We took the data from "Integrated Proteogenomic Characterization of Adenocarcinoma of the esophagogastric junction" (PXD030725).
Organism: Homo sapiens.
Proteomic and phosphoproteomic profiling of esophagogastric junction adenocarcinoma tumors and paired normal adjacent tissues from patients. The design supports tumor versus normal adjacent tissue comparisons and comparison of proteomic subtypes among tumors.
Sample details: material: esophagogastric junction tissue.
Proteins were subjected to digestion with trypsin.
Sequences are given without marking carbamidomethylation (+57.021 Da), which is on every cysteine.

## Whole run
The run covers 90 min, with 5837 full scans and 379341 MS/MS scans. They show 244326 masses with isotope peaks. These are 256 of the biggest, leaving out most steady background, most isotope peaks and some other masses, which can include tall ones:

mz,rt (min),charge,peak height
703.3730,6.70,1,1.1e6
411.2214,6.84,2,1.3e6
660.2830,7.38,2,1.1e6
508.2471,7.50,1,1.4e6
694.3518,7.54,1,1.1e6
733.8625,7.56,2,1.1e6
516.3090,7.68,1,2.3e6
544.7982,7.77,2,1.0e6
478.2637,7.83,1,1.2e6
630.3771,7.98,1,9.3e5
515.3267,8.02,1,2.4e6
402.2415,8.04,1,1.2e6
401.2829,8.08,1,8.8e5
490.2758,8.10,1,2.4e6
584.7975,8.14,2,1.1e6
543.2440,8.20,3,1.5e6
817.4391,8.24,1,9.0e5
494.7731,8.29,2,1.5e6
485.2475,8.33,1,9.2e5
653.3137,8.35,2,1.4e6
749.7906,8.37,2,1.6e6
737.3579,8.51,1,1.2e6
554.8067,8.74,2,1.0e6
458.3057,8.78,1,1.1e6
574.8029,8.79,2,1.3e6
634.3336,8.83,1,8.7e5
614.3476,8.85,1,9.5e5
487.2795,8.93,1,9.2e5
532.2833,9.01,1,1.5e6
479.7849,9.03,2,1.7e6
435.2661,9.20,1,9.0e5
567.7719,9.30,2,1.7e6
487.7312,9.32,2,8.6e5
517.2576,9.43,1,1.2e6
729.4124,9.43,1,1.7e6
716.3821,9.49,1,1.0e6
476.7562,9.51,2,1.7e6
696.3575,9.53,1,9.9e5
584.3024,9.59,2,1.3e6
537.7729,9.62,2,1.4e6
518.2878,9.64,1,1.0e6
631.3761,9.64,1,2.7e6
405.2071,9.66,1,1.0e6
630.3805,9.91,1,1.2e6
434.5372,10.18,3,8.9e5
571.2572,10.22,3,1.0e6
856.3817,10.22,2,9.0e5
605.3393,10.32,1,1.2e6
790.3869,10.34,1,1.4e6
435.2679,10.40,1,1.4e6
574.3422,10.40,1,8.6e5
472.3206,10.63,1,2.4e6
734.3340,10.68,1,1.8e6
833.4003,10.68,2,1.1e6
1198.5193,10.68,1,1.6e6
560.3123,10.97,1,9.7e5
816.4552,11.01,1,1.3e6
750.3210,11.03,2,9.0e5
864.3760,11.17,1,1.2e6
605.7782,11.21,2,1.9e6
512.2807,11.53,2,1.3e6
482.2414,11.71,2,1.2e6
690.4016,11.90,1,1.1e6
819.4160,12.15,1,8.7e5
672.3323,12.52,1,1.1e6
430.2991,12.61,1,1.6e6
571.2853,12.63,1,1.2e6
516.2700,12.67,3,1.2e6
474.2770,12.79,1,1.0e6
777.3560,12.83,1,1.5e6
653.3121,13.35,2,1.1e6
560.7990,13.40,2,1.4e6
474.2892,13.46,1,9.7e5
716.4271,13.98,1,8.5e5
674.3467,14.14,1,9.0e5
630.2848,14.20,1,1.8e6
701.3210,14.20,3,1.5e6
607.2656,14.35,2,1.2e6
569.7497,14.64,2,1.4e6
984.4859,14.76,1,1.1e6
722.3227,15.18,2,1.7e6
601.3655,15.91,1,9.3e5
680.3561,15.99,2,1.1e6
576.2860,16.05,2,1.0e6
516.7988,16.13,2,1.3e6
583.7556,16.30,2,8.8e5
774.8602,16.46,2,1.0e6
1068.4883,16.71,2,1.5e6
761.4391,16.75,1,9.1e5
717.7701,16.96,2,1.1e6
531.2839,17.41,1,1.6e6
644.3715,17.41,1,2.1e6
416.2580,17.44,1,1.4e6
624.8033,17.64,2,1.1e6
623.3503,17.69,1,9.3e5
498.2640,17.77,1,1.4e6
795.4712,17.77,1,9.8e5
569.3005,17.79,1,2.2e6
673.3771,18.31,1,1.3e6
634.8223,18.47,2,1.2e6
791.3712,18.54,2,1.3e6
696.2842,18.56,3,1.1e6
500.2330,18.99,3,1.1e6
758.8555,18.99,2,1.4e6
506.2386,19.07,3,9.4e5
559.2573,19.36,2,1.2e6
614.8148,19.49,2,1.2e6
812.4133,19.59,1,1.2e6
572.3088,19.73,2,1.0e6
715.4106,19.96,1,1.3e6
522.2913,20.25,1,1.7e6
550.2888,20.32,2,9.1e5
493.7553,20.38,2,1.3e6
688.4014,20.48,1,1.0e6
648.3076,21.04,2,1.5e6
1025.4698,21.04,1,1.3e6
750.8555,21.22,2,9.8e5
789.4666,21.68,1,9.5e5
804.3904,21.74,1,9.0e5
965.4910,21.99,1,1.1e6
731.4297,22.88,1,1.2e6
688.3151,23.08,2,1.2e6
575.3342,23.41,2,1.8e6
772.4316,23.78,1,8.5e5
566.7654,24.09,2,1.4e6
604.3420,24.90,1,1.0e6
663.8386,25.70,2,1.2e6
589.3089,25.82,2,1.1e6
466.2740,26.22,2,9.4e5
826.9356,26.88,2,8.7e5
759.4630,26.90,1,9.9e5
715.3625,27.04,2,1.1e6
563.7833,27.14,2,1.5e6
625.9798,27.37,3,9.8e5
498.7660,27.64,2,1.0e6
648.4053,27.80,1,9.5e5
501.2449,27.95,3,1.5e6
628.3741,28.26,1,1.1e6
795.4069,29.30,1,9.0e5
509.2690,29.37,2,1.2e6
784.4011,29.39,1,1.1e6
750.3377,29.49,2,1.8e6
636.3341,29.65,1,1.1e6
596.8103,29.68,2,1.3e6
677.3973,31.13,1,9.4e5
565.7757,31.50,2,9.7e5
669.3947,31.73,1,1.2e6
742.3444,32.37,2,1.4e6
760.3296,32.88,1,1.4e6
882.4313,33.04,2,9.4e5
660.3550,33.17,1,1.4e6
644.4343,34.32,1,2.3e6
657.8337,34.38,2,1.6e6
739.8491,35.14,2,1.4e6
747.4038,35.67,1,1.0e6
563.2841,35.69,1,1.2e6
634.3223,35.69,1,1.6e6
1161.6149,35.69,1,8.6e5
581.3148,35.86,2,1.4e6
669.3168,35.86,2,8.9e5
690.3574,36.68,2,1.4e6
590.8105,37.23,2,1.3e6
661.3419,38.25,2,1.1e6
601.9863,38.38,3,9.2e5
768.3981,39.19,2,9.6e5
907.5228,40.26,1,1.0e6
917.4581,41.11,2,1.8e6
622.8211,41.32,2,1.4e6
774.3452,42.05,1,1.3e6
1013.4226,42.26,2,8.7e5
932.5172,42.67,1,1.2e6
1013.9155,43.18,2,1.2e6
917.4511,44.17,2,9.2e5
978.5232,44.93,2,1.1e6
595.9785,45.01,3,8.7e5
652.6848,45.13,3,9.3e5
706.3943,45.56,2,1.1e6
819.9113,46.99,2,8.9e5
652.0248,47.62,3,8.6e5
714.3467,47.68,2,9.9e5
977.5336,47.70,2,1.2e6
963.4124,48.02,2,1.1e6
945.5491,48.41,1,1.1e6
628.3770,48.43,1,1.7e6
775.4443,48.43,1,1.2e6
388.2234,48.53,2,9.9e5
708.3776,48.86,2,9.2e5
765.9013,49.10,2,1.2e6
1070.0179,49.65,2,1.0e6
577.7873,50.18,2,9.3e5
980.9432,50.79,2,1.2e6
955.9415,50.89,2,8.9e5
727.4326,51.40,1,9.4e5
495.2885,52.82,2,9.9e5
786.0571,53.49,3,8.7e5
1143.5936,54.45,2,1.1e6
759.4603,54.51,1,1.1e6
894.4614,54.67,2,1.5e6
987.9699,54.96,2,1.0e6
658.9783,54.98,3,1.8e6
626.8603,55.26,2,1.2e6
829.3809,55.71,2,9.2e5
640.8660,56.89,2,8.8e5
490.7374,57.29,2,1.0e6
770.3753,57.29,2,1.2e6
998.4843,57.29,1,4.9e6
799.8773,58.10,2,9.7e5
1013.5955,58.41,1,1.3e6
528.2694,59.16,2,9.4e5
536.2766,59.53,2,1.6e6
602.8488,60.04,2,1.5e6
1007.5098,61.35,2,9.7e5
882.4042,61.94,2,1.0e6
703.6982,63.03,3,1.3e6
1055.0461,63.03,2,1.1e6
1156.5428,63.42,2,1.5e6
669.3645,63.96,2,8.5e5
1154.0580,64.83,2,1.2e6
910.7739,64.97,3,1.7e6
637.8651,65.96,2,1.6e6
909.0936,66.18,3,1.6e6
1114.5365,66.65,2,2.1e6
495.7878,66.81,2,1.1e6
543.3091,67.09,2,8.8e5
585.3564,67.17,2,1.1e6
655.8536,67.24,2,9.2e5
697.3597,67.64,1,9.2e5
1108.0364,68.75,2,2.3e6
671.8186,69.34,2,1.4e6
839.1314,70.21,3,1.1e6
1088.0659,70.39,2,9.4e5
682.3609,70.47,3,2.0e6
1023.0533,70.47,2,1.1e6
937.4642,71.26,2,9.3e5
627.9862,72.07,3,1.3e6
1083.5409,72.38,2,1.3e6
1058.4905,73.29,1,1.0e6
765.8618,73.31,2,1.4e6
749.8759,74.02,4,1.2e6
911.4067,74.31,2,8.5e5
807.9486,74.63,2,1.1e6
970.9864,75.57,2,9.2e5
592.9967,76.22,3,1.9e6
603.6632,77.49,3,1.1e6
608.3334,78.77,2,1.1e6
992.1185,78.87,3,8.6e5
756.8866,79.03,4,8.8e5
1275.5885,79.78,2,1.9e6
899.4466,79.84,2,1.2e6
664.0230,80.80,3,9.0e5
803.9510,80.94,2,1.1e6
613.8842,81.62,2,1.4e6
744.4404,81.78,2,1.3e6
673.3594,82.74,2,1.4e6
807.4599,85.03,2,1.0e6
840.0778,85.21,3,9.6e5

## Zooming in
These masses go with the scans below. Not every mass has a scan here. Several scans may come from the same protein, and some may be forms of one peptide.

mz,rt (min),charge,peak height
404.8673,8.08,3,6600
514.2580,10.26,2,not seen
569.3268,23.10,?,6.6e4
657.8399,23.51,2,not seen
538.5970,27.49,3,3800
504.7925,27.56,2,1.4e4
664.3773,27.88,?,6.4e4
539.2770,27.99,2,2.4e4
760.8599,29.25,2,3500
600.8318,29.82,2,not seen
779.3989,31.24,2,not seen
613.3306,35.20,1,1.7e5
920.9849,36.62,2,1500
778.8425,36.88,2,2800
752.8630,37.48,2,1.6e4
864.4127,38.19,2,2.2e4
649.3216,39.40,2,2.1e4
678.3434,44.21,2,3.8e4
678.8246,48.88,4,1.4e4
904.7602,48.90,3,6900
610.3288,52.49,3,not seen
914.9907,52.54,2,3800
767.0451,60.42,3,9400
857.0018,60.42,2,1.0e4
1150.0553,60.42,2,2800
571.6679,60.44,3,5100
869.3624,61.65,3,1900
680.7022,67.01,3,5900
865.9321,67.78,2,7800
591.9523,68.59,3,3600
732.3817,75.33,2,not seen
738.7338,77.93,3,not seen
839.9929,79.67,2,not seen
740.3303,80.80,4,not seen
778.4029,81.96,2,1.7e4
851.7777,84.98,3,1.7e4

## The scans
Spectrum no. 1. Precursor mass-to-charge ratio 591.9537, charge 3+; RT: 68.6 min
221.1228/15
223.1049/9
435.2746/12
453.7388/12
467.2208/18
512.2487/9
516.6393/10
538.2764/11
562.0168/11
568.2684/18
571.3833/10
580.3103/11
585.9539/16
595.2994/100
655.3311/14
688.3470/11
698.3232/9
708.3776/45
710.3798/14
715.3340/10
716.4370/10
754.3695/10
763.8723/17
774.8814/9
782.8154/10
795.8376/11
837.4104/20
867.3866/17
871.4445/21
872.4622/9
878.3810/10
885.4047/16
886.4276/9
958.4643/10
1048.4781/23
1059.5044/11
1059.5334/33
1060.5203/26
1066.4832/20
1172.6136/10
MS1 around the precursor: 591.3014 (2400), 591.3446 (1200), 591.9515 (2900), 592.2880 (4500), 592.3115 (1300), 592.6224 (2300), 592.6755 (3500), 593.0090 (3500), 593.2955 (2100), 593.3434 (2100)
Rank 1: TFSEHLTSYICFLR (very strong, 99%)
What each peak is:
435.2746,y3
467.2208,SEHL internal
585.9539,prec-H2O+++
595.2994,y4
655.3311,y10++
708.3776,y5
715.3340,b6
754.3695,y12-H2O++
871.4445,y6
885.4047,b8-H2O
958.4643,y7
1048.4781,b9-H2O
1059.5334,y8
1066.4832,b9
1172.6136,y9

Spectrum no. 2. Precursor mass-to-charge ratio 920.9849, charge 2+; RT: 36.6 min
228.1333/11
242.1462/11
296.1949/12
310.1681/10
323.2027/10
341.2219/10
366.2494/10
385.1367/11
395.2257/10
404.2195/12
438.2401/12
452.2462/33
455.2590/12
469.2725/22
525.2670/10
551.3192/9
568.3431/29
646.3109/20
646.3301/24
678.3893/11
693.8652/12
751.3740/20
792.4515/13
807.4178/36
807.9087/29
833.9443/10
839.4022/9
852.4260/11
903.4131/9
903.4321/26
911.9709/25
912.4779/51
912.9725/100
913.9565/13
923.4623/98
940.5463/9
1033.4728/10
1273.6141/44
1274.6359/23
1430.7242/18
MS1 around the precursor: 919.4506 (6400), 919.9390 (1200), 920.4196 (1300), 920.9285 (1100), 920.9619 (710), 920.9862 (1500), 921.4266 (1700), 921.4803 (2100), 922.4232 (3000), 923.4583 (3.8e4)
Rank 1: QVIAGVGALEQEHAQYK (strong, 90%)
What each peak is:
228.1333,b2
323.2027,b3-H2O
341.2219,b3
395.2257,b4-NH3
438.2401,y3
452.2462,b5-NH3
469.2725,b5
551.3192,b6-NH3
568.3431,b6
646.3301,y5
678.3893,b8-H2O
693.8652,b14-NH3++
792.4515,b9-NH3
807.4178,y15++
839.4022,b16-NH3++
903.4321,y7
911.9709,prec-H2O++
912.4779,prec-NH3++
912.9725,prec-NH3++ 13C
1273.6141,y11

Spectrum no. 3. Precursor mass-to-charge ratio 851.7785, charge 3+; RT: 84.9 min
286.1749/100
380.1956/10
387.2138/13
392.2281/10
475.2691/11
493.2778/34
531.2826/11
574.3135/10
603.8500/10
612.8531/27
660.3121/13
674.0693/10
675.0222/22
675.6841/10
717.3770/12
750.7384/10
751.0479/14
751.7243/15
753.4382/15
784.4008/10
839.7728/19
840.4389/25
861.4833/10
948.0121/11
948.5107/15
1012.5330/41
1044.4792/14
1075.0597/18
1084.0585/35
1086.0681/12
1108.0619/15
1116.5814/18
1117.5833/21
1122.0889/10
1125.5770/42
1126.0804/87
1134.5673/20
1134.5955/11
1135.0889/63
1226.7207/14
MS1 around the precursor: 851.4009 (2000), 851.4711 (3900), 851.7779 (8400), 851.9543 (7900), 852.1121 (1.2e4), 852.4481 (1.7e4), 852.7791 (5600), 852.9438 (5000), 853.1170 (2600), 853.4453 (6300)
Rank 1: EHILPSLAHLLPALDCLEGSTPGL (strong, 90%)
What each peak is:
286.1749,y3
380.1956,b3
475.2691,b4-H2O
493.2778,b4
531.2826,y6
603.8500,b11-H2O++
612.8531,b11++
660.3121,y7
753.4382,b14++
861.4833,b8
1075.0597,b20-H2O++
1084.0585,b20++
1125.5770,b21-H2O++
1126.0804,b21-H2O++ 13C
1134.5955,b21++

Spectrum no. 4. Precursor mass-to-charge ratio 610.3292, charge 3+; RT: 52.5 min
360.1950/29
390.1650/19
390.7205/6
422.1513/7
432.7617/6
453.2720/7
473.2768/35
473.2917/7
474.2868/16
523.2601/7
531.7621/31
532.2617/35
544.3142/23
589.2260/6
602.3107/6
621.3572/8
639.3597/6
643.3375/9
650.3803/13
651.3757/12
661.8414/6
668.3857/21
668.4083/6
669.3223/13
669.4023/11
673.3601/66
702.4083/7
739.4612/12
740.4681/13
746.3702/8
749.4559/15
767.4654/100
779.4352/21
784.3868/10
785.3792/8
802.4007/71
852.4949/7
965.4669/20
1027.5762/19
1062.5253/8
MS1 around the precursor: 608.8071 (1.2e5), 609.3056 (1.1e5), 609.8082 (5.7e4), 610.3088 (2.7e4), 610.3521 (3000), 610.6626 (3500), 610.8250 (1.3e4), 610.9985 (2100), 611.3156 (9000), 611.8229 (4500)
Rank 1: KPLLESVPYEEALANR (very strong, 99%)
What each peak is:
360.1950,y3
390.1650,PYE internal
422.1513,YEE internal
432.7617,b8++
453.2720,PLLE internal
473.2768,y4
531.7621,y9++
532.2617,y9++ 13C
544.3142,y5
643.3375,b11++
650.3803,b6-H2O
651.3757,b6-NH3
668.4083,b6
673.3601,y6
749.4559,b7-H2O
767.4654,b7
784.3868,y7-H2O
785.3792,y7-NH3
802.4007,y7
965.4669,y8
1027.5762,b9
1062.5253,y9

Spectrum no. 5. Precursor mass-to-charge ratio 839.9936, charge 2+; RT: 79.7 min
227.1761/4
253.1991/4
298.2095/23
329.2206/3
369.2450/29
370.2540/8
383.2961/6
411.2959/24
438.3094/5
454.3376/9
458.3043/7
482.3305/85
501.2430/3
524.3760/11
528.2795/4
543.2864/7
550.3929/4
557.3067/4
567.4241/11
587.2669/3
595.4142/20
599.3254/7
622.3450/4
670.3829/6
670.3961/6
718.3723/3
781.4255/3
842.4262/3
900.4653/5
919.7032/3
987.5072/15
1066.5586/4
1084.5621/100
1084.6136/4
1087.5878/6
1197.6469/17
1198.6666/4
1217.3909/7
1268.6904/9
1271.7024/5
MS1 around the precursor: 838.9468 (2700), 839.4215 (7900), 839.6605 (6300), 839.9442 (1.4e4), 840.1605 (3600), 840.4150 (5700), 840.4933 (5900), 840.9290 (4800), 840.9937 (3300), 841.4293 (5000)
Rank 1: IALLALPSTEPDGLLR (very strong, 99%)
What each peak is:
227.1761,LL internal
298.2095,b3
369.2450,ALLA internal
411.2959,b4
454.3376,a5
458.3043,y4
482.3305,b5
567.4241,a6
595.4142,b6
599.3254,y11++
670.3829,y6
781.4255,y7-H2O
900.4653,y8
987.5072,y9
1066.5586,y10-H2O
1084.5621,y10
1197.6469,y11
1268.6904,y12

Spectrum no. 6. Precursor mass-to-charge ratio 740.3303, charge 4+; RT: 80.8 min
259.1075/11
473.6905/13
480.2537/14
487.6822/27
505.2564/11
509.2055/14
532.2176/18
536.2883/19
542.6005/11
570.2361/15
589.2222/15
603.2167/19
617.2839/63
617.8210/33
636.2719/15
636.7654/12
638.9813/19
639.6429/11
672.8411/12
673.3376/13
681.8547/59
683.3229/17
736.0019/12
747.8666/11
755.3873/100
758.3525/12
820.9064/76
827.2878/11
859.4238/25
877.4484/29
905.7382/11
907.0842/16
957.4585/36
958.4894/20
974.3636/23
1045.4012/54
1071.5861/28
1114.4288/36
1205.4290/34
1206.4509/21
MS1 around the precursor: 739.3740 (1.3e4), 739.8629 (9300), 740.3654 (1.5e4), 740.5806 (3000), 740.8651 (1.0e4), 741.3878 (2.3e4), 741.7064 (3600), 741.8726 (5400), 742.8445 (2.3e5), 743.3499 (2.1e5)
Rank 1: DEGLHCDFACLMFQYLVNKPSEER (very strong, 99%)
What each peak is:
487.6822,b8++
536.2883,y9++
570.2361,MFQY internal
603.2167,b10++
617.2839,y5
617.8210,y10++
672.8411,y11-H2O++
673.3376,y11-NH3++
681.8547,y11++
755.3873,y12++
820.9064,y13++
827.2878,b7
859.4238,y7
877.4484,y14++
957.4585,y15++
958.4894,y8
974.3636,b8
1045.4012,b9
1071.5861,y9
1205.4290,b10

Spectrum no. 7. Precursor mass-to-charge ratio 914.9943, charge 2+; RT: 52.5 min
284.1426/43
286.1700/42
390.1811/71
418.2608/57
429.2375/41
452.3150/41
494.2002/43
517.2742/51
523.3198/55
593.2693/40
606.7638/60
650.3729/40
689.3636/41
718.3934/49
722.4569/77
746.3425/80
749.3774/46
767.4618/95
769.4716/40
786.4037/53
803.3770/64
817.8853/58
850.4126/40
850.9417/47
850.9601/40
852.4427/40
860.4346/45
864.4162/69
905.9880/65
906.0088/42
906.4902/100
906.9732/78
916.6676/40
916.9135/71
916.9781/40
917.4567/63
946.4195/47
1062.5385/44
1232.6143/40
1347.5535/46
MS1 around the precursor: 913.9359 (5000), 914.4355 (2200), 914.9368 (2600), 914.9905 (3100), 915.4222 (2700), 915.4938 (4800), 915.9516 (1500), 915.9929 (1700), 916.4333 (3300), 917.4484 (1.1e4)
Rank 1: KPLLESVPYEEALANR (weak, 60%)
What each peak is:
452.3150,b4
767.4618,b7
850.9417,y15++
905.9880,prec-H2O++
906.4902,prec-NH3++
1062.5385,y9

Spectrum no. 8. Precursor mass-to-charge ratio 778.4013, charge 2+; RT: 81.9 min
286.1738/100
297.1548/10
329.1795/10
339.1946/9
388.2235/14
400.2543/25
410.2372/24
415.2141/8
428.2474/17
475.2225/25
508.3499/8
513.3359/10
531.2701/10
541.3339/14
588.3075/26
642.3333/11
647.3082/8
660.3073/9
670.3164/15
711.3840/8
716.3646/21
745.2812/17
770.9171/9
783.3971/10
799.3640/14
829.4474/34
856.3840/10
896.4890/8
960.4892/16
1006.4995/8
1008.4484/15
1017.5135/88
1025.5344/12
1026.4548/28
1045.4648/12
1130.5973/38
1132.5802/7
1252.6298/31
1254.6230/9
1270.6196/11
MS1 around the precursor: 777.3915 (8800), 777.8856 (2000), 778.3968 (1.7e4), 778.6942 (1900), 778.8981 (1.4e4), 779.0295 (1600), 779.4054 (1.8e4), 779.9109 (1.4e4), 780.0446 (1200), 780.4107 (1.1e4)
Against scan 3, the neutral mass is about 997.53 Da lighter. Shared peaks include scan 3's y3, y6 and y7.
Rank 1: LLPALDCLEGSTPGL (strong, 85%)
What each peak is:
286.1738,y3
508.3499,b5
531.2701,y6
660.3073,y7
670.3164,PALDCL internal
783.3971,b7
896.4890,b8
1025.5344,b9
1252.6298,b12-H2O
1270.6196,b12

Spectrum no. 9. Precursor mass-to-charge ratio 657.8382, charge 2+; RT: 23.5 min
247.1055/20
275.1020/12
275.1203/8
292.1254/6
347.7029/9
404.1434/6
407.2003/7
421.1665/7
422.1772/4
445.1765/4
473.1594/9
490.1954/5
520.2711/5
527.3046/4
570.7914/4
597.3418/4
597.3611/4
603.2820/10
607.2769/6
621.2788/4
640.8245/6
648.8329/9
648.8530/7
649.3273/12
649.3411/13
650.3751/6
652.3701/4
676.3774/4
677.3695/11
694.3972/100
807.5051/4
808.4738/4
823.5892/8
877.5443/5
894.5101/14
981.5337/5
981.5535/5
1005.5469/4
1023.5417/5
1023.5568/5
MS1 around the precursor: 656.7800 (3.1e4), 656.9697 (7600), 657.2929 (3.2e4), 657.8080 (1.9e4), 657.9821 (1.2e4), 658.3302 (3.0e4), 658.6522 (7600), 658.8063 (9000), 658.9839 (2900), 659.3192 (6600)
Rank 1: QYESLPATHIR (very strong, 99%)
What each peak is:
275.1020,b2-NH3
292.1254,b2
347.7029,y6++
404.1434,b3-NH3
407.2003,PATH internal
421.1665,b3
490.1954,b4-H2O
570.7914,b10++
597.3418,y5
603.2820,b5-H2O
621.2788,b5
648.8329,prec-H2O++
649.3273,prec-NH3++
676.3774,y6-H2O
677.3695,y6-NH3
694.3972,y6
894.5101,y8
1005.5469,y9-H2O
1023.5568,y9

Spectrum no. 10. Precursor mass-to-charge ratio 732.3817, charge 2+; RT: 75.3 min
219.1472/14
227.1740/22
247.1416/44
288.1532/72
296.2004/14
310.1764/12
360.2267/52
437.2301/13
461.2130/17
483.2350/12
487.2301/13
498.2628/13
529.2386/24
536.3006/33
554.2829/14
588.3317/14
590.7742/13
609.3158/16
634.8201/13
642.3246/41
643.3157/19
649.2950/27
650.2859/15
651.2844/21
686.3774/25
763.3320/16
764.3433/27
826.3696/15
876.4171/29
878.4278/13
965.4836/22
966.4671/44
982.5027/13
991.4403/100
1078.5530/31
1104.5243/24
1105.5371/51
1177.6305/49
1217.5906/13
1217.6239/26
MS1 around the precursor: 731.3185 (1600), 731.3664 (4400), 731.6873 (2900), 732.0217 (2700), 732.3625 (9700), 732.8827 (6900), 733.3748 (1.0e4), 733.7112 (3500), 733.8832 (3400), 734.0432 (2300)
Rank 1: VFLIDLNSTHGTF (very strong, 99%)
What each peak is:
219.1472,a2
247.1416,b2
360.2267,b3
461.2130,y4
487.2301,y9-H2O++
588.3317,b5
609.3158,y11++
649.2950,y6
763.3320,y7
876.4171,y8
991.4403,y9
1104.5243,y10
1217.6239,y11

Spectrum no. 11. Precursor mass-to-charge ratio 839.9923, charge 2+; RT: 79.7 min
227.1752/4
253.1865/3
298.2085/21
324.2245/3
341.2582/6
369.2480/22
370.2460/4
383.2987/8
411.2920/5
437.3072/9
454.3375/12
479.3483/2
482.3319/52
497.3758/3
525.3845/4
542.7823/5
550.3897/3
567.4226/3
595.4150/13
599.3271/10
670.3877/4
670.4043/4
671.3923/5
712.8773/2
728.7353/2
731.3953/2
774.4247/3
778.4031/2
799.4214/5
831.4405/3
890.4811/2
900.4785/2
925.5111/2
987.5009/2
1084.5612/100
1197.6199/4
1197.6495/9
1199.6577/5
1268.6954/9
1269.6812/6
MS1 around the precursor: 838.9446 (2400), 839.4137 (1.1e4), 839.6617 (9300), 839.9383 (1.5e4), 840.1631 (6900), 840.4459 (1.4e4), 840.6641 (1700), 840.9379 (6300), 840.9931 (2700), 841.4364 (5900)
The same precursor as scan 5 and at about the same time. Recurring here: scan 5's b6, y6, y8, y9, y10, y11, y11++ and y12.
Rank 1: IALLALPSTEPDGLLR (very strong, 99%)
What each peak is:
227.1752,LL internal
298.2085,b3
369.2480,ALLA internal
383.2987,a4
411.2920,b4
454.3375,a5
482.3319,b5
542.7823,y10++
567.4226,a6
595.4150,b6
599.3271,y11++
670.3877,y6
799.4214,y7
900.4785,y8
987.5009,y9
1084.5612,y10
1197.6495,y11
1268.6954,y12

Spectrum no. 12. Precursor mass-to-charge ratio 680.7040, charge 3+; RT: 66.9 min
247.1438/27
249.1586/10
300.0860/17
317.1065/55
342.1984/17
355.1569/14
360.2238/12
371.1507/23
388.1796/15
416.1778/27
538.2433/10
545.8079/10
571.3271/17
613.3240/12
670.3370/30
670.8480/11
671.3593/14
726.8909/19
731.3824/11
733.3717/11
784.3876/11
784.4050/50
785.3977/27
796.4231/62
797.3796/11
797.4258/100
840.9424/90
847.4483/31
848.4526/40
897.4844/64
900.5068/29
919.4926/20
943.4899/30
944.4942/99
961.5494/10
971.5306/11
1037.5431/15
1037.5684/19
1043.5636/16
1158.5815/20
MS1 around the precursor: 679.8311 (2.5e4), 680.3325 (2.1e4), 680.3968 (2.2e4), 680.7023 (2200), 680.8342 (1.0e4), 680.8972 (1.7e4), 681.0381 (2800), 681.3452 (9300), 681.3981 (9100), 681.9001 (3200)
Relative to scan 10, this peptide measures about 576.34 Da heavier. Recurring here: that scan's b2 and b3. Shifted by that mass, divided by the ion's charge: scan 10's y4 to 1037.5684 (y9 here), y11++ to 897.4844 (y16++ here).
Rank 1: VFLIDLNSTHGTFLGHIR (strong, 90%)
What each peak is:
247.1438,b2
360.2238,b3
613.3240,y11++
670.3370,y12++
726.8909,y13++
784.4050,y14++
840.9424,y15++
897.4844,y16++
900.5068,y8
1037.5684,y9

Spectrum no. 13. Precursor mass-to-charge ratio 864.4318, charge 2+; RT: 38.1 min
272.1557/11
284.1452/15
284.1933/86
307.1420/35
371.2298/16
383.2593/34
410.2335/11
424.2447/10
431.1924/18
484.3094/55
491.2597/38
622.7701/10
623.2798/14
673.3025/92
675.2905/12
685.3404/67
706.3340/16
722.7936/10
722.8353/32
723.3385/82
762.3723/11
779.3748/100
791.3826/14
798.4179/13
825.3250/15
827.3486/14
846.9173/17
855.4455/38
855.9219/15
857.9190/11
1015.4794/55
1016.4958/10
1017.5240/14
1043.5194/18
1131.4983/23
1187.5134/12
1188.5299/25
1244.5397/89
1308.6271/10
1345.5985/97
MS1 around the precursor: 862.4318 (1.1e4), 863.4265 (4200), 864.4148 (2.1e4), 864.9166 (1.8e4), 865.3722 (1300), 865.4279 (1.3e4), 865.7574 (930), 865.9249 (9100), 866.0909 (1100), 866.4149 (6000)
Rank 1: AVLVTGGDCGLGHALCK (very strong, 99%)
What each peak is:
284.1933,b3
307.1420,y2
383.2593,b4
484.3094,b5
491.2597,y4
622.7701,y12++
673.3025,y13++
685.3404,y6
722.8353,y14++
779.3748,y15++
791.3826,b16++
798.4179,y7
855.4455,y8
855.9219,prec-NH3++
1015.4794,y9
1043.5194,b11
1187.5134,y11
1244.5397,y12
1308.6271,b14
1345.5985,y13

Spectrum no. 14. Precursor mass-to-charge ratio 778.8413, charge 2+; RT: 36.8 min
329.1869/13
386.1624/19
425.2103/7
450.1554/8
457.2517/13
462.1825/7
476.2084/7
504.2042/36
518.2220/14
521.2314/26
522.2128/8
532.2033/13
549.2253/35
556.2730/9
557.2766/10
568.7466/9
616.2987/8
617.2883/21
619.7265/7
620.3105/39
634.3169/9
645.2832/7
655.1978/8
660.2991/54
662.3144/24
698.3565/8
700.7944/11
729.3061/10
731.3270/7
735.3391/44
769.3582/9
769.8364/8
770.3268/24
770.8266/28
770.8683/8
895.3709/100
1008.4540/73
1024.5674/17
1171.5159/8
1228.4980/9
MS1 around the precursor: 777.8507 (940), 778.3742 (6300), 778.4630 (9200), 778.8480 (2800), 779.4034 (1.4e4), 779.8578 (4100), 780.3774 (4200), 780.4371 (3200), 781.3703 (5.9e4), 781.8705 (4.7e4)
Rank 1: VGDNYLCDYQGPR (very strong, 99%)
What each peak is:
329.1869,y3
386.1624,b4
457.2517,y4
521.2314,a5
532.2033,b5-NH3
549.2253,b5
620.3105,y5
634.3169,a6
645.2832,b6-NH3
662.3144,b6
700.7944,y11++
729.3061,y12++
735.3391,y6
769.8364,prec-H2O++
770.3268,prec-NH3++
770.8266,prec-NH3++ 13C
895.3709,y7
1008.4540,y8
1171.5159,y9
1228.4980,b10

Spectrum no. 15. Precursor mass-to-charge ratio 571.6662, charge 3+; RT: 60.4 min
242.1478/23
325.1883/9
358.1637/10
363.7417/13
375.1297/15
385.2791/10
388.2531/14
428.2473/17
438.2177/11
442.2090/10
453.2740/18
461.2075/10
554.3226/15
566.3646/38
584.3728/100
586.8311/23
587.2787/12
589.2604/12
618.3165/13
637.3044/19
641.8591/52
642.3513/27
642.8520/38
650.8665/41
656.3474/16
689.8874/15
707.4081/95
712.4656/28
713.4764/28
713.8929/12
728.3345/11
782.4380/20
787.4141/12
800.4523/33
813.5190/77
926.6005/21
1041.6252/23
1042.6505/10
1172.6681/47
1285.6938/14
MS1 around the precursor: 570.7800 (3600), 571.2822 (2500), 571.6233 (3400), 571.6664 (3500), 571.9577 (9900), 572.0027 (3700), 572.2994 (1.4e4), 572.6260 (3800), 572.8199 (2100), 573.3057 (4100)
Rank 1: LSVLQMDITKPVQIK (very strong, 99%)
What each peak is:
242.1478,LQ internal
325.1883,PVQ internal
375.1297,QMD internal
388.2531,y3
428.2473,SVLQ internal
461.2075,MDIT internal
584.3728,y5
586.8311,y10++
641.8591,y11-H2O++
642.3513,y11-NH3++
642.8520,y11-NH3++ 13C
650.8665,y11++
707.4081,y12++
712.4656,y6
800.4523,y14++
813.5190,y7
926.6005,y8
1041.6252,y9
1172.6681,y10

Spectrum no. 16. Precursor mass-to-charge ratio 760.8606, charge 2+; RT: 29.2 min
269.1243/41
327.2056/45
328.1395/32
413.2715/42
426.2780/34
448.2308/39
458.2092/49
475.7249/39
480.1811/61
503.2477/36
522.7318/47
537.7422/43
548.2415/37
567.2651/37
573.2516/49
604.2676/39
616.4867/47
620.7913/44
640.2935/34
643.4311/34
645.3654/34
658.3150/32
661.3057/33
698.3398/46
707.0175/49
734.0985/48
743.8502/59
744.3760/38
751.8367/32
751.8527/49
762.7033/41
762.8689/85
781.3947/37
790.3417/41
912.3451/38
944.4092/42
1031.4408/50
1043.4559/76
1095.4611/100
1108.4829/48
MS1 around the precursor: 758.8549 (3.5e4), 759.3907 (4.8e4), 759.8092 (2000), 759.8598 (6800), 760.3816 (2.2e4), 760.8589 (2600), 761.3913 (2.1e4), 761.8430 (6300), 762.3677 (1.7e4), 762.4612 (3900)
Rank 1: LVNVSSMGGGAPM(ox)ER (moderate, 80%) / LVNVSSM(ox)GGGAPMER (very weak, 10%)
What each peak is, assuming the first:
327.2056,b3
426.2780,b4
548.2415,y4
751.8527,prec-H2O++
790.3417,y8
1095.4611,y11

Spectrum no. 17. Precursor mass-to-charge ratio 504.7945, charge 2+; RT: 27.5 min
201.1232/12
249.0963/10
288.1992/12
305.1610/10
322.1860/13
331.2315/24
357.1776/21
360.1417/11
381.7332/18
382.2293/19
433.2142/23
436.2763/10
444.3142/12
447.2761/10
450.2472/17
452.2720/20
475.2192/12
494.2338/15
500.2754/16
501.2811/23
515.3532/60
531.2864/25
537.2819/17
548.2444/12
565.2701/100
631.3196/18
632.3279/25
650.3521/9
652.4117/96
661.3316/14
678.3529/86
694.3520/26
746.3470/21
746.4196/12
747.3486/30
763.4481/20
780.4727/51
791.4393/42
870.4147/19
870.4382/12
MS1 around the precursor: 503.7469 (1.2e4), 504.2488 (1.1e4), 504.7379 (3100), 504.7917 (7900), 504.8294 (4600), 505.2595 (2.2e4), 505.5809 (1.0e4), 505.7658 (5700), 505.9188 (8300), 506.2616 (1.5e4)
Rank 1: DIQHAILAK (very strong, 99%)
What each peak is:
201.1232,a2
322.1860,HAI internal
331.2315,y3
357.1776,b3
382.2293,y7-NH3++
444.3142,y4
447.2761,y8++
450.2472,IQHA internal
494.2338,b4
515.3532,y5
548.2444,b5-NH3
565.2701,b5
652.4117,y6
661.3316,b6-NH3
678.3529,b6
763.4481,y7-NH3
780.4727,y7
791.4393,b7

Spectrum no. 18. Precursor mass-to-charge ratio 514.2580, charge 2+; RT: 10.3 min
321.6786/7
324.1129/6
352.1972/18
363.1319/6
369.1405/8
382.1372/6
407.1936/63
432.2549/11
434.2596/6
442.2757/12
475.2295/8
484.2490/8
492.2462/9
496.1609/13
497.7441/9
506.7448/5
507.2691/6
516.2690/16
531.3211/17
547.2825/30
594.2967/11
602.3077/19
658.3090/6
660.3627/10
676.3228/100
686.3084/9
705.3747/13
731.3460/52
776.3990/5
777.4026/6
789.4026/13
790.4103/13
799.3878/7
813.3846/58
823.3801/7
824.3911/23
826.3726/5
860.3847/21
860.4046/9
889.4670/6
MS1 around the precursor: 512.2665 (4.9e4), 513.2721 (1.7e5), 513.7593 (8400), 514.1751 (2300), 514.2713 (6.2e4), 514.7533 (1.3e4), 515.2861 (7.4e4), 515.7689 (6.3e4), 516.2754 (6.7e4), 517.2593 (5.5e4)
Rank 1: TLHEDLSGR (very strong, 99%)
What each peak is:
352.1972,b3
382.1372,HED internal
407.1936,y7++
432.2549,y4
547.2825,y5
658.3090,y6-H2O
676.3228,y6
813.3846,y7

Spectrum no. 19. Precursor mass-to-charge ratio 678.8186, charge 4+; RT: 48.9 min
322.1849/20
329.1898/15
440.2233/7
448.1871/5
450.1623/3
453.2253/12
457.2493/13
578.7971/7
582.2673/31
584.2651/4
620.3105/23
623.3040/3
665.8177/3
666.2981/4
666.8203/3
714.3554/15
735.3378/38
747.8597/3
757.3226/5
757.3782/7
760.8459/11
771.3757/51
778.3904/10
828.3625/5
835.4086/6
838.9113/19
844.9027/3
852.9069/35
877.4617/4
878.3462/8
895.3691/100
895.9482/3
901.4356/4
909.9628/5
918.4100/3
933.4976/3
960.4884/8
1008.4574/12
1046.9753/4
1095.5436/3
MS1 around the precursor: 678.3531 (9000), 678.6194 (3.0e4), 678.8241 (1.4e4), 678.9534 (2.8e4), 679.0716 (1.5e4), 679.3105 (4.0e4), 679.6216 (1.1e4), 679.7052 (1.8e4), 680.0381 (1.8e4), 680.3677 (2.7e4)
Relative to scan 14, this peptide measures about 1155.58 Da heavier. Shared peaks include that scan's y3, y4, y5, y6, y7 and y8.
Rank 1: LAHMEPVVAAHVGDNYLCDYQGPR (very strong, 99%)
What each peak is:
322.1849,b3
329.1898,y3
440.2233,y4-NH3
448.1871,y7++
450.1623,GDNY internal
453.2253,b4
457.2493,y4
578.7971,b11++
582.2673,b5
620.3105,y5
714.3554,b14++
735.3378,y6
771.3757,b15++
778.3904,b7
852.9069,b16++
877.4617,b8
878.3462,y7-NH3
895.3691,y7
918.4100,y16++
1008.4574,y8
1046.9753,b19++

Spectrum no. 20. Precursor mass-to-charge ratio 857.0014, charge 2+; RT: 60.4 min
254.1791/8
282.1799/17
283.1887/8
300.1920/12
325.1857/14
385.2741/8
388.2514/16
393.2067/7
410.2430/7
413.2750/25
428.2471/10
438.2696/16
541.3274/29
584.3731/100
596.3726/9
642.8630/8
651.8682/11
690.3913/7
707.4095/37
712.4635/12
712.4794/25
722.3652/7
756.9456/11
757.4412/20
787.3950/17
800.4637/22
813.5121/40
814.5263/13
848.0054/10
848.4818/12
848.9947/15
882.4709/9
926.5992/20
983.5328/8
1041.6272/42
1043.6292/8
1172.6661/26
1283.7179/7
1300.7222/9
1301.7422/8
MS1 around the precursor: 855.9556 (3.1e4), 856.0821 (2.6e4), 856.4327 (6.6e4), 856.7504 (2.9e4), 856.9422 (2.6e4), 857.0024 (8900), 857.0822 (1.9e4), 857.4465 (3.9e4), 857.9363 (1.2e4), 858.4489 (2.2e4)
The same neutral mass as scan 15, at another charge and at about the same time. Recurring here: scan 15's y5, y6, y7, y8, y9, y10, y12++ and y14++.
Rank 1: LSVLQMDITKPVQIK (very strong, 99%)
What each peak is:
282.1799,b3-H2O
300.1920,b3
325.1857,PVQ internal
388.2514,y3
413.2750,b4
428.2471,SVLQ internal
438.2696,PVQI internal
541.3274,b5
584.3731,y5
707.4095,y12++
712.4794,y6
756.9456,y13++
757.4412,y13++ 13C
787.3950,b7
800.4637,y14++
813.5121,y7
848.0054,prec-H2O++
848.4818,prec-NH3++
882.4709,b8-H2O
926.5992,y8
983.5328,b9-H2O
1041.6272,y9
1172.6661,y10
1283.7179,y11-NH3
1300.7222,y11

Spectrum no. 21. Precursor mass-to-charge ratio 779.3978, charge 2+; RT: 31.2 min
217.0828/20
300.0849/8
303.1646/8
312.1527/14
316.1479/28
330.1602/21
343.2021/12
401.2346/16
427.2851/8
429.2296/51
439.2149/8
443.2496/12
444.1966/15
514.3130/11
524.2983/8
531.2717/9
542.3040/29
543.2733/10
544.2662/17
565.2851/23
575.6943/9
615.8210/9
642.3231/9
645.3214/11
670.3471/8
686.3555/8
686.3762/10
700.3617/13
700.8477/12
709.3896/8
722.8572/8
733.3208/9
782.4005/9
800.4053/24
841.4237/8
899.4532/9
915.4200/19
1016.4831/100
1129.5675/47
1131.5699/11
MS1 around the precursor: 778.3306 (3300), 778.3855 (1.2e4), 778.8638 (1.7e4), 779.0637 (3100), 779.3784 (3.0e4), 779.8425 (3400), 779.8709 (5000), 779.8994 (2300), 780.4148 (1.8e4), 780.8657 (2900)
Rank 1: LSEVITDTGVVCHK (very strong, 99%)
What each peak is:
217.0828,SE internal
312.1527,b3-H2O
316.1479,SEV internal
330.1602,b3
401.2346,a4
429.2296,b4
443.2496,EVIT internal
444.1966,y3
524.2983,b5-H2O
543.2733,y4
565.2851,y10++
670.3471,y12-H2O++
722.8572,y13++
782.4005,y7-H2O
800.4053,y7
841.4237,b8-H2O
915.4200,y8
1016.4831,y9
1129.5675,y10

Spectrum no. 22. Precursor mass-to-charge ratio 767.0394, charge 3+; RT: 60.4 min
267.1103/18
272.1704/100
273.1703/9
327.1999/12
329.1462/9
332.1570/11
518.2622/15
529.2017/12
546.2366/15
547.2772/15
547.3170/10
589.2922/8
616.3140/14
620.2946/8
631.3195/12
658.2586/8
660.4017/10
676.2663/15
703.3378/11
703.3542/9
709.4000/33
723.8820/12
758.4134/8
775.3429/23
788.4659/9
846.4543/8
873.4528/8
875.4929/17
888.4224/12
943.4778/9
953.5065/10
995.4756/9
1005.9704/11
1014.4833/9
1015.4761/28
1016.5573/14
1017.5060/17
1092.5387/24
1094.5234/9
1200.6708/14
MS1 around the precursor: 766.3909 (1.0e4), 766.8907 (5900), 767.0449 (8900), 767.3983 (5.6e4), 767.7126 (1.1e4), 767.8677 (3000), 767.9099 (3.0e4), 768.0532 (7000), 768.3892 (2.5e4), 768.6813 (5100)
Rank 1: EHFDFVLTSEAAGWPKPDPR (strong, 90%)
What each peak is:
267.1103,b2
272.1704,y2
329.1462,EAAG internal
529.2017,b4
658.2586,b5-H2O
676.2663,b5
709.4000,y6
775.3429,b6
888.4224,b7
943.4778,y17++
1005.9704,b18-NH3++
1014.4833,b18++
Apparently also in the isolation window: ITESDLSQLTASIR/2 at m/z 767.41, with y5 547.3170, y6 660.4017, y7 788.4659, y8 875.4929

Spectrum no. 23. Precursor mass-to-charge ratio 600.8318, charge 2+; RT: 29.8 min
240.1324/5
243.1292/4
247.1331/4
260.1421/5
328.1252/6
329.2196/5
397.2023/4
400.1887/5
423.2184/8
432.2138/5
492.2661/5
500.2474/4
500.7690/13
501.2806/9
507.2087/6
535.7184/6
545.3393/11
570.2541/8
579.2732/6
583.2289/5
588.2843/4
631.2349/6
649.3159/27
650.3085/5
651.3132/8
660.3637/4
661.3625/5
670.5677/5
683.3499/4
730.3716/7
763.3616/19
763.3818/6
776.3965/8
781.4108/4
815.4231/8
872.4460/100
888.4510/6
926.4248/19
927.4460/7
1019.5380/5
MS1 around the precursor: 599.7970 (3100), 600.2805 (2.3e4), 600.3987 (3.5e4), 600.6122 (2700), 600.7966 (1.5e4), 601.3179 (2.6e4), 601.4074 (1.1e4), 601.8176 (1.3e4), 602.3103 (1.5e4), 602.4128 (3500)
Rank 1: SLKPDDLGSLR (strong, 90%)
What each peak is:
329.2196,b3
492.2661,y9-NH3++
500.7690,y9++
545.3393,y5
660.3637,y6
872.4460,y8

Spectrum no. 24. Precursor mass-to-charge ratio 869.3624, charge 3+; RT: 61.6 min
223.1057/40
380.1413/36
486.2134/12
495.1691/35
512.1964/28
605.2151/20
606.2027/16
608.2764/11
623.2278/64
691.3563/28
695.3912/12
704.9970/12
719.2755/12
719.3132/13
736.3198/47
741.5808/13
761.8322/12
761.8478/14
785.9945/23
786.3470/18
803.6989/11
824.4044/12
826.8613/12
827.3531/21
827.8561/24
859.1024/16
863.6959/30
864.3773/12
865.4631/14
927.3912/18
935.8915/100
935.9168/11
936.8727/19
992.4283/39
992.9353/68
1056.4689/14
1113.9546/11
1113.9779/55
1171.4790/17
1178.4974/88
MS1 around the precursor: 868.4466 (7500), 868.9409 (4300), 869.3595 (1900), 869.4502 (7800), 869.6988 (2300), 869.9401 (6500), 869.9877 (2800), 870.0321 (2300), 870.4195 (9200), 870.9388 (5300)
Rank 1: SYEDQLSMMSDHLCSMNETLSK (strong, 90%)
What each peak is:
223.1057,a2
380.1413,b3
495.1691,b4
605.2151,b5-H2O
606.2027,b5-NH3
623.2278,b5
691.3563,y6
719.2755,b6-NH3
736.3198,b6
826.8613,y14++
863.6959,prec-NH3+++
927.3912,y16-NH3++
935.8915,y16++
992.4283,y17++
992.9353,y17++ 13C
1056.4689,y18++
1113.9779,y19++
1178.4974,y20++

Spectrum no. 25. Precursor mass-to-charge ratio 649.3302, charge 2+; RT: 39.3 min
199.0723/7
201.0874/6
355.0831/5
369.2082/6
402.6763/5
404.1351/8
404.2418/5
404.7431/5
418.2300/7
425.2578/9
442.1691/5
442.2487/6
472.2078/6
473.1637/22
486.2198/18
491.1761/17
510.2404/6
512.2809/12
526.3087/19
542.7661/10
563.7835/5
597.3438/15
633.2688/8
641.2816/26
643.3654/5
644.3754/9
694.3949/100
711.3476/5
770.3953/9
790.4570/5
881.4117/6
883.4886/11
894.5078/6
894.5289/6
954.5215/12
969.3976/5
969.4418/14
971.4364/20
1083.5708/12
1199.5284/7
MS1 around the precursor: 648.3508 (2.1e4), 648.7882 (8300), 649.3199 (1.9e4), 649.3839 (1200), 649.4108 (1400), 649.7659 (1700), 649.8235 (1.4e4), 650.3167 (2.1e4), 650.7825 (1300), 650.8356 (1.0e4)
Against scan 9, the neutral mass is about 17.02 Da lighter. The peaks in common include that scan's y5, y6 and y8.
Rank 1: (pyro)-QYESLPATHIR (very strong, 99%)
What each peak is:
369.2082,SLPA internal
404.1351,b3
404.2418,y7++
404.7431,y7++ 13C
425.2578,y3
473.1637,b4-H2O
491.1761,b4
512.2809,y9++
526.3087,y4
597.3438,y5
694.3949,y6
790.4570,y7-NH3
894.5078,y8

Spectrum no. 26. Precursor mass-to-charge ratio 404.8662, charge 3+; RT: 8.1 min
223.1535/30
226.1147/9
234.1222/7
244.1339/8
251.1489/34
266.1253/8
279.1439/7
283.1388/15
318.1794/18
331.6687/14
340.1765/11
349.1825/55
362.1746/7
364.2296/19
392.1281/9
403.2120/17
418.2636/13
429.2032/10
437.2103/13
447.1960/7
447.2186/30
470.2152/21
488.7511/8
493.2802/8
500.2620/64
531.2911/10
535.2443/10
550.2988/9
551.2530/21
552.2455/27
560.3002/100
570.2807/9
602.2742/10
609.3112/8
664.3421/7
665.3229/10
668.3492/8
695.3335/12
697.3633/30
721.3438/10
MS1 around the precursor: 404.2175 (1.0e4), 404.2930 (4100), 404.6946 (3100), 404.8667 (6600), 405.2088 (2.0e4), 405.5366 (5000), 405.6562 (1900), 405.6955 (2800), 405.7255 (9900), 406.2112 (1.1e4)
Rank 1: HFGQDKPMPR (weak, 50%)
What each peak is:
403.2120,y3
470.2152,b4
500.2620,y4
695.3335,b6-H2O

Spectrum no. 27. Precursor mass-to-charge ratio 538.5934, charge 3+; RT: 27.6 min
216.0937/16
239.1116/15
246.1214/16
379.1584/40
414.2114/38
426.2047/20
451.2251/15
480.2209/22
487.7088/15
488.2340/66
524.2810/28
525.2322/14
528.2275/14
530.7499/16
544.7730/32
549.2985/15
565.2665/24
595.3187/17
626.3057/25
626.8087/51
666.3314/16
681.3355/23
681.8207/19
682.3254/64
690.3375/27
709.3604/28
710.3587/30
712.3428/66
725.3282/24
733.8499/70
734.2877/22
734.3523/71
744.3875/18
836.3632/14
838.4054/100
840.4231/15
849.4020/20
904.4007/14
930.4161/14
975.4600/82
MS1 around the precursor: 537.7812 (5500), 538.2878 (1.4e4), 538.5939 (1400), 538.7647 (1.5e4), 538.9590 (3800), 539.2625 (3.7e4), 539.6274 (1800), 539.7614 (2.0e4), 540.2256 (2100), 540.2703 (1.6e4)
Rank 1: FSQYLHENASYVR (very strong, 99%)
What each peak is:
379.1584,SQY internal
414.2114,YLH internal
488.2340,y8++
524.2810,y4
544.7730,y9++
595.3187,y5
626.3057,y10++
681.3355,y11-H2O++
681.8207,y11-NH3++
690.3375,y11++
709.3604,y6
733.8499,y12++
734.3523,y12++ 13C
838.4054,y7
975.4600,y8

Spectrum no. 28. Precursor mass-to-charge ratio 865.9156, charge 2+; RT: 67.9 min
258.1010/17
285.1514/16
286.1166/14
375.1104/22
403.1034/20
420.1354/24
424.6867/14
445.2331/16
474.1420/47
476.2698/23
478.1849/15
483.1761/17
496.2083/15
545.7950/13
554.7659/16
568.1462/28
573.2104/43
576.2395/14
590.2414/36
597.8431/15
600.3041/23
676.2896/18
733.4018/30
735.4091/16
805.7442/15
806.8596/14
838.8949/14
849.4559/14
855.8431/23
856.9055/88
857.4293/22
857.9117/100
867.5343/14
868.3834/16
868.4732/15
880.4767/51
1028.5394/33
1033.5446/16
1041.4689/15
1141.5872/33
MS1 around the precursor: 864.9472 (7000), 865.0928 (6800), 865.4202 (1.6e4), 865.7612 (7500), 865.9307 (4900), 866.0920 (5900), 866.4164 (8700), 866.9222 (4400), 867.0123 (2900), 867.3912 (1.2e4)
Rank 1: QCMAVNFFGTVEVTK (strong, 90%)
What each peak is:
420.1354,b3
474.1420,b4-NH3
476.2698,y4
573.2104,b5-NH3
590.2414,b5
733.4018,y7
856.9055,prec-H2O++
880.4767,y8
1141.5872,y10

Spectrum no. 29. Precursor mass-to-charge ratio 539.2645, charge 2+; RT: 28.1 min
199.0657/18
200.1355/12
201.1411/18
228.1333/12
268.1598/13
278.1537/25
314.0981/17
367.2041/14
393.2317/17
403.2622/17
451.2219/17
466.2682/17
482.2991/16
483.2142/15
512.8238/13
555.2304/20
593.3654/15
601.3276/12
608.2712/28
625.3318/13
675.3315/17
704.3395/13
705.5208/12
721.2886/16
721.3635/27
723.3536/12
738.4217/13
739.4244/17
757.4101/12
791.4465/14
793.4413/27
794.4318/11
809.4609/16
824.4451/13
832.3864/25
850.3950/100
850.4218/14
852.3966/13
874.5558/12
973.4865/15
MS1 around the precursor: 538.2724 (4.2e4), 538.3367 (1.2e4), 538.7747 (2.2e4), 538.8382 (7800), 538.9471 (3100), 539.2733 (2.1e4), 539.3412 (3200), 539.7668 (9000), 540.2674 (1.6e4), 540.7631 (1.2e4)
Rank 1: NLELSQDMK (very strong, 99%)
What each peak is:
200.1355,a2
228.1333,b2
278.1537,y2
608.2712,y5
704.3395,y6-NH3
721.3635,y6
832.3864,y7-H2O
850.3950,y7

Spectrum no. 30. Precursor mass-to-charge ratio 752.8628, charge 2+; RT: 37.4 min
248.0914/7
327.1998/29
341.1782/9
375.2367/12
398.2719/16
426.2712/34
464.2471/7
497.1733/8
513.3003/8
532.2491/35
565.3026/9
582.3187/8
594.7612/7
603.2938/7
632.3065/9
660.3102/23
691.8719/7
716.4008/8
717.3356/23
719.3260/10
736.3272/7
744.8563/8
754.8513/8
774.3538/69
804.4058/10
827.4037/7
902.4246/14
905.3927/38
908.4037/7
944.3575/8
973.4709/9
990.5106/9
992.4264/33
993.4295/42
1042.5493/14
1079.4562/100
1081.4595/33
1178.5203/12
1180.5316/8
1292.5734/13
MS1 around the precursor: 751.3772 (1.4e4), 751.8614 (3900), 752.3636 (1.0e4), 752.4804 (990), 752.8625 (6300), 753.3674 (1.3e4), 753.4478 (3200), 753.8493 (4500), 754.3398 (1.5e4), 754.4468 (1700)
Rank 1: LVNVSSMGGGAPMER (very strong, 99%)
What each peak is:
327.1998,b3
398.2719,a4
426.2712,b4
513.3003,b5
532.2491,y4
582.3187,b6-H2O
603.2938,y5
660.3102,y6
717.3356,y7
774.3538,y8
827.4037,b9-H2O
902.4246,b10
905.3927,y9
973.4709,b11
992.4264,y10
993.4295,y10 13C
1079.4562,y11
1178.5203,y12
1292.5734,y13

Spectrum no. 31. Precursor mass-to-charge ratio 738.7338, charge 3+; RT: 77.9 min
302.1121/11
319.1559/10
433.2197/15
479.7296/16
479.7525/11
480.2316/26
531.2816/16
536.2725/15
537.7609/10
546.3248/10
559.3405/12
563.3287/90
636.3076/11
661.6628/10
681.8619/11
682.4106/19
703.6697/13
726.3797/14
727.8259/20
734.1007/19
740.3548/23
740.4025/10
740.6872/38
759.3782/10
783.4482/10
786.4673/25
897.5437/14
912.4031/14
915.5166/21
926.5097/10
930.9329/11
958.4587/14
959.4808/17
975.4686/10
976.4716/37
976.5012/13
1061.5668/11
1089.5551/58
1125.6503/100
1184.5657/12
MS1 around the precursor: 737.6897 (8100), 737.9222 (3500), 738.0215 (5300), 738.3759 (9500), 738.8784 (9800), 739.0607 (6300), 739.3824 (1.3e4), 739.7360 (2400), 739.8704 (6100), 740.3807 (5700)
Rank 1: SKGDQPLYSIPIENILAVEK (strong, 90%)
What each peak is:
479.7296,b9-H2O++
480.2316,b9-NH3++
536.2725,b10-H2O++
559.3405,y5
563.3287,y10++
726.3797,b7
786.4673,y7
915.5166,y8
958.4587,b9-H2O
976.4716,b9
1061.5668,a10
1089.5551,b10
1125.6503,y10

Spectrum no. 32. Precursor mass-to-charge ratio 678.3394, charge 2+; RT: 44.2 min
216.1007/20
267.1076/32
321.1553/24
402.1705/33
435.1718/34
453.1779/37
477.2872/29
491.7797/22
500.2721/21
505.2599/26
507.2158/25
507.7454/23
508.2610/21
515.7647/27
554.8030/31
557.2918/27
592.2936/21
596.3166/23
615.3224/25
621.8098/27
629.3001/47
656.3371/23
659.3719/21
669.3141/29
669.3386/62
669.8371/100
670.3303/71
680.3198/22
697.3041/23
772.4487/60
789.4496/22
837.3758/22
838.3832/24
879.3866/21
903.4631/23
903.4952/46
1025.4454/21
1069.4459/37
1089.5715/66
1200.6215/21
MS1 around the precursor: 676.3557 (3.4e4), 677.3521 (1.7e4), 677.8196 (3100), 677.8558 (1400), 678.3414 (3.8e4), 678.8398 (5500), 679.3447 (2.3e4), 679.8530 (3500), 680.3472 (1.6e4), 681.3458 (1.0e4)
Rank 1: EHWMLEAQLAK (very strong, 99%)
What each peak is:
267.1076,b2
435.1718,b3-H2O
659.3719,y6
669.3141,a5
669.3386,prec-H2O++
669.8371,prec-NH3++
697.3041,b5
772.4487,y7
879.3866,b7-H2O
903.4952,y8
1025.4454,b8
1089.5715,y9

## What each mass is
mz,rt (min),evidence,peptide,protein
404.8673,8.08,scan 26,HFGQDKPMPR (only a guess),"HSD17B2, if the peptide is right"
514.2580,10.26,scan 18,TLHEDLSGR,PPP1R21
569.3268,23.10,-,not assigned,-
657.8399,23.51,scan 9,QYESLPATHIR,MTA3
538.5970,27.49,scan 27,FSQYLHENASYVR,PPP1R21
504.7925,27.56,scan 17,DIQHAILAK,HSD17B2
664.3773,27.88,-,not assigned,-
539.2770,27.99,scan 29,NLELSQDMK,PPP1R21
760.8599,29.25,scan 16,LVNVSSMGGGAPM(ox)ER (site uncertain),HSD17B2
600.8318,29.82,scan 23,SLKPDDLGSLR,RASA3
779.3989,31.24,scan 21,LSEVITDTGVVCHK,RASA3
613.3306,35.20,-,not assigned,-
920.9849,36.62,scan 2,QVIAGVGALEQEHAQYK,RASA3
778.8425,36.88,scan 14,VGDNYLCDYQGPR,HDHD3
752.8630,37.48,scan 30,LVNVSSMGGGAPMER,HSD17B2
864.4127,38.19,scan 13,AVLVTGGDCGLGHALCK,HSD17B2
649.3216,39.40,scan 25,(pyro)-QYESLPATHIR,MTA3
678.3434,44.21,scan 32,EHWMLEAQLAK,PPP1R21
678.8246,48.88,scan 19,LAHMEPVVAAHVGDNYLCDYQGPR,HDHD3
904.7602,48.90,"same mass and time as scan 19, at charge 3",LAHMEPVVAAHVGDNYLCDYQGPR,HDHD3
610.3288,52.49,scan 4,KPLLESVPYEEALANR,PPP1R21
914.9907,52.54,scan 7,KPLLESVPYEEALANR (uncertain),"PPP1R21, if the peptide is right"
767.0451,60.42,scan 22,EHFDFVLTSEAAGWPKPDPR,HDHD3
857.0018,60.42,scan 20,LSVLQMDITKPVQIK,HSD17B2
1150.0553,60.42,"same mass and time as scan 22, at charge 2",EHFDFVLTSEAAGWPKPDPR,HDHD3
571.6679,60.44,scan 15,LSVLQMDITKPVQIK,HSD17B2
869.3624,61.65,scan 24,SYEDQLSMMSDHLCSMNETLSK,PPP1R21
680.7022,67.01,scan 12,VFLIDLNSTHGTFLGHIR,PPP1R8
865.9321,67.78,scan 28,QCMAVNFFGTVEVTK,HSD17B2
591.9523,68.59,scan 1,TFSEHLTSYICFLR,PPP1R21
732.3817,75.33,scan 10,VFLIDLNSTHGTF,PPP1R8
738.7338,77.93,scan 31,SKGDQPLYSIPIENILAVEK,RASA3
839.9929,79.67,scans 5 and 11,IALLALPSTEPDGLLR,PPP1R21
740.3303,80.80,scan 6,DEGLHCDFACLMFQYLVNKPSEER,RRM2B
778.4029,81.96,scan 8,LLPALDCLEGSTPGL,HDHD3
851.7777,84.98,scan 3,EHILPSLAHLLPALDCLEGSTPGL,HDHD3

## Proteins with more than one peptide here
- Scans 1, 4, 5, 11, 18, 24, 27, 29 and 32: 8 peptides of Protein phosphatase 1 regulatory subunit 21 (PPP1R21, Q6ZMI0). These scans cover residues 206-214, 300-312, 341-354, 381-389, 402-417, 533-548, 580-590 and 737-758 of its 780 residues. Scan 7 may belong here too.
- Scans 2, 21, 23 and 31: 4 peptides of Ras GTPase-activating protein 3 (RASA3, Q14644). These scans cover residues 133-146, 274-284, 615-634 and 782-798 of its 834 residues.
- Scans 3, 8, 14, 19 and 22: 5 peptides of Haloacid dehalogenase-like hydrolase domain-containing protein 3 (HDHD3, Q9BSH5). These scans cover residues 152-171, 179-202 and 228-251 of its 251 residues.
- Scans 10 and 12: 2 peptides of Nuclear inhibitor of protein phosphatase 1 (PPP1R8, Q12972). These scans cover residues 83-100 of its 351 residues.
- Scans 13, 15, 16, 17, 20, 28 and 30: 5 peptides of 17-beta-hydroxysteroid dehydrogenase type 2 (HSD17B2, P37059). These scans cover residues 84-100, 132-146, 187-201, 214-228 and 324-332 of its 387 residues. Scan 26 may belong here too.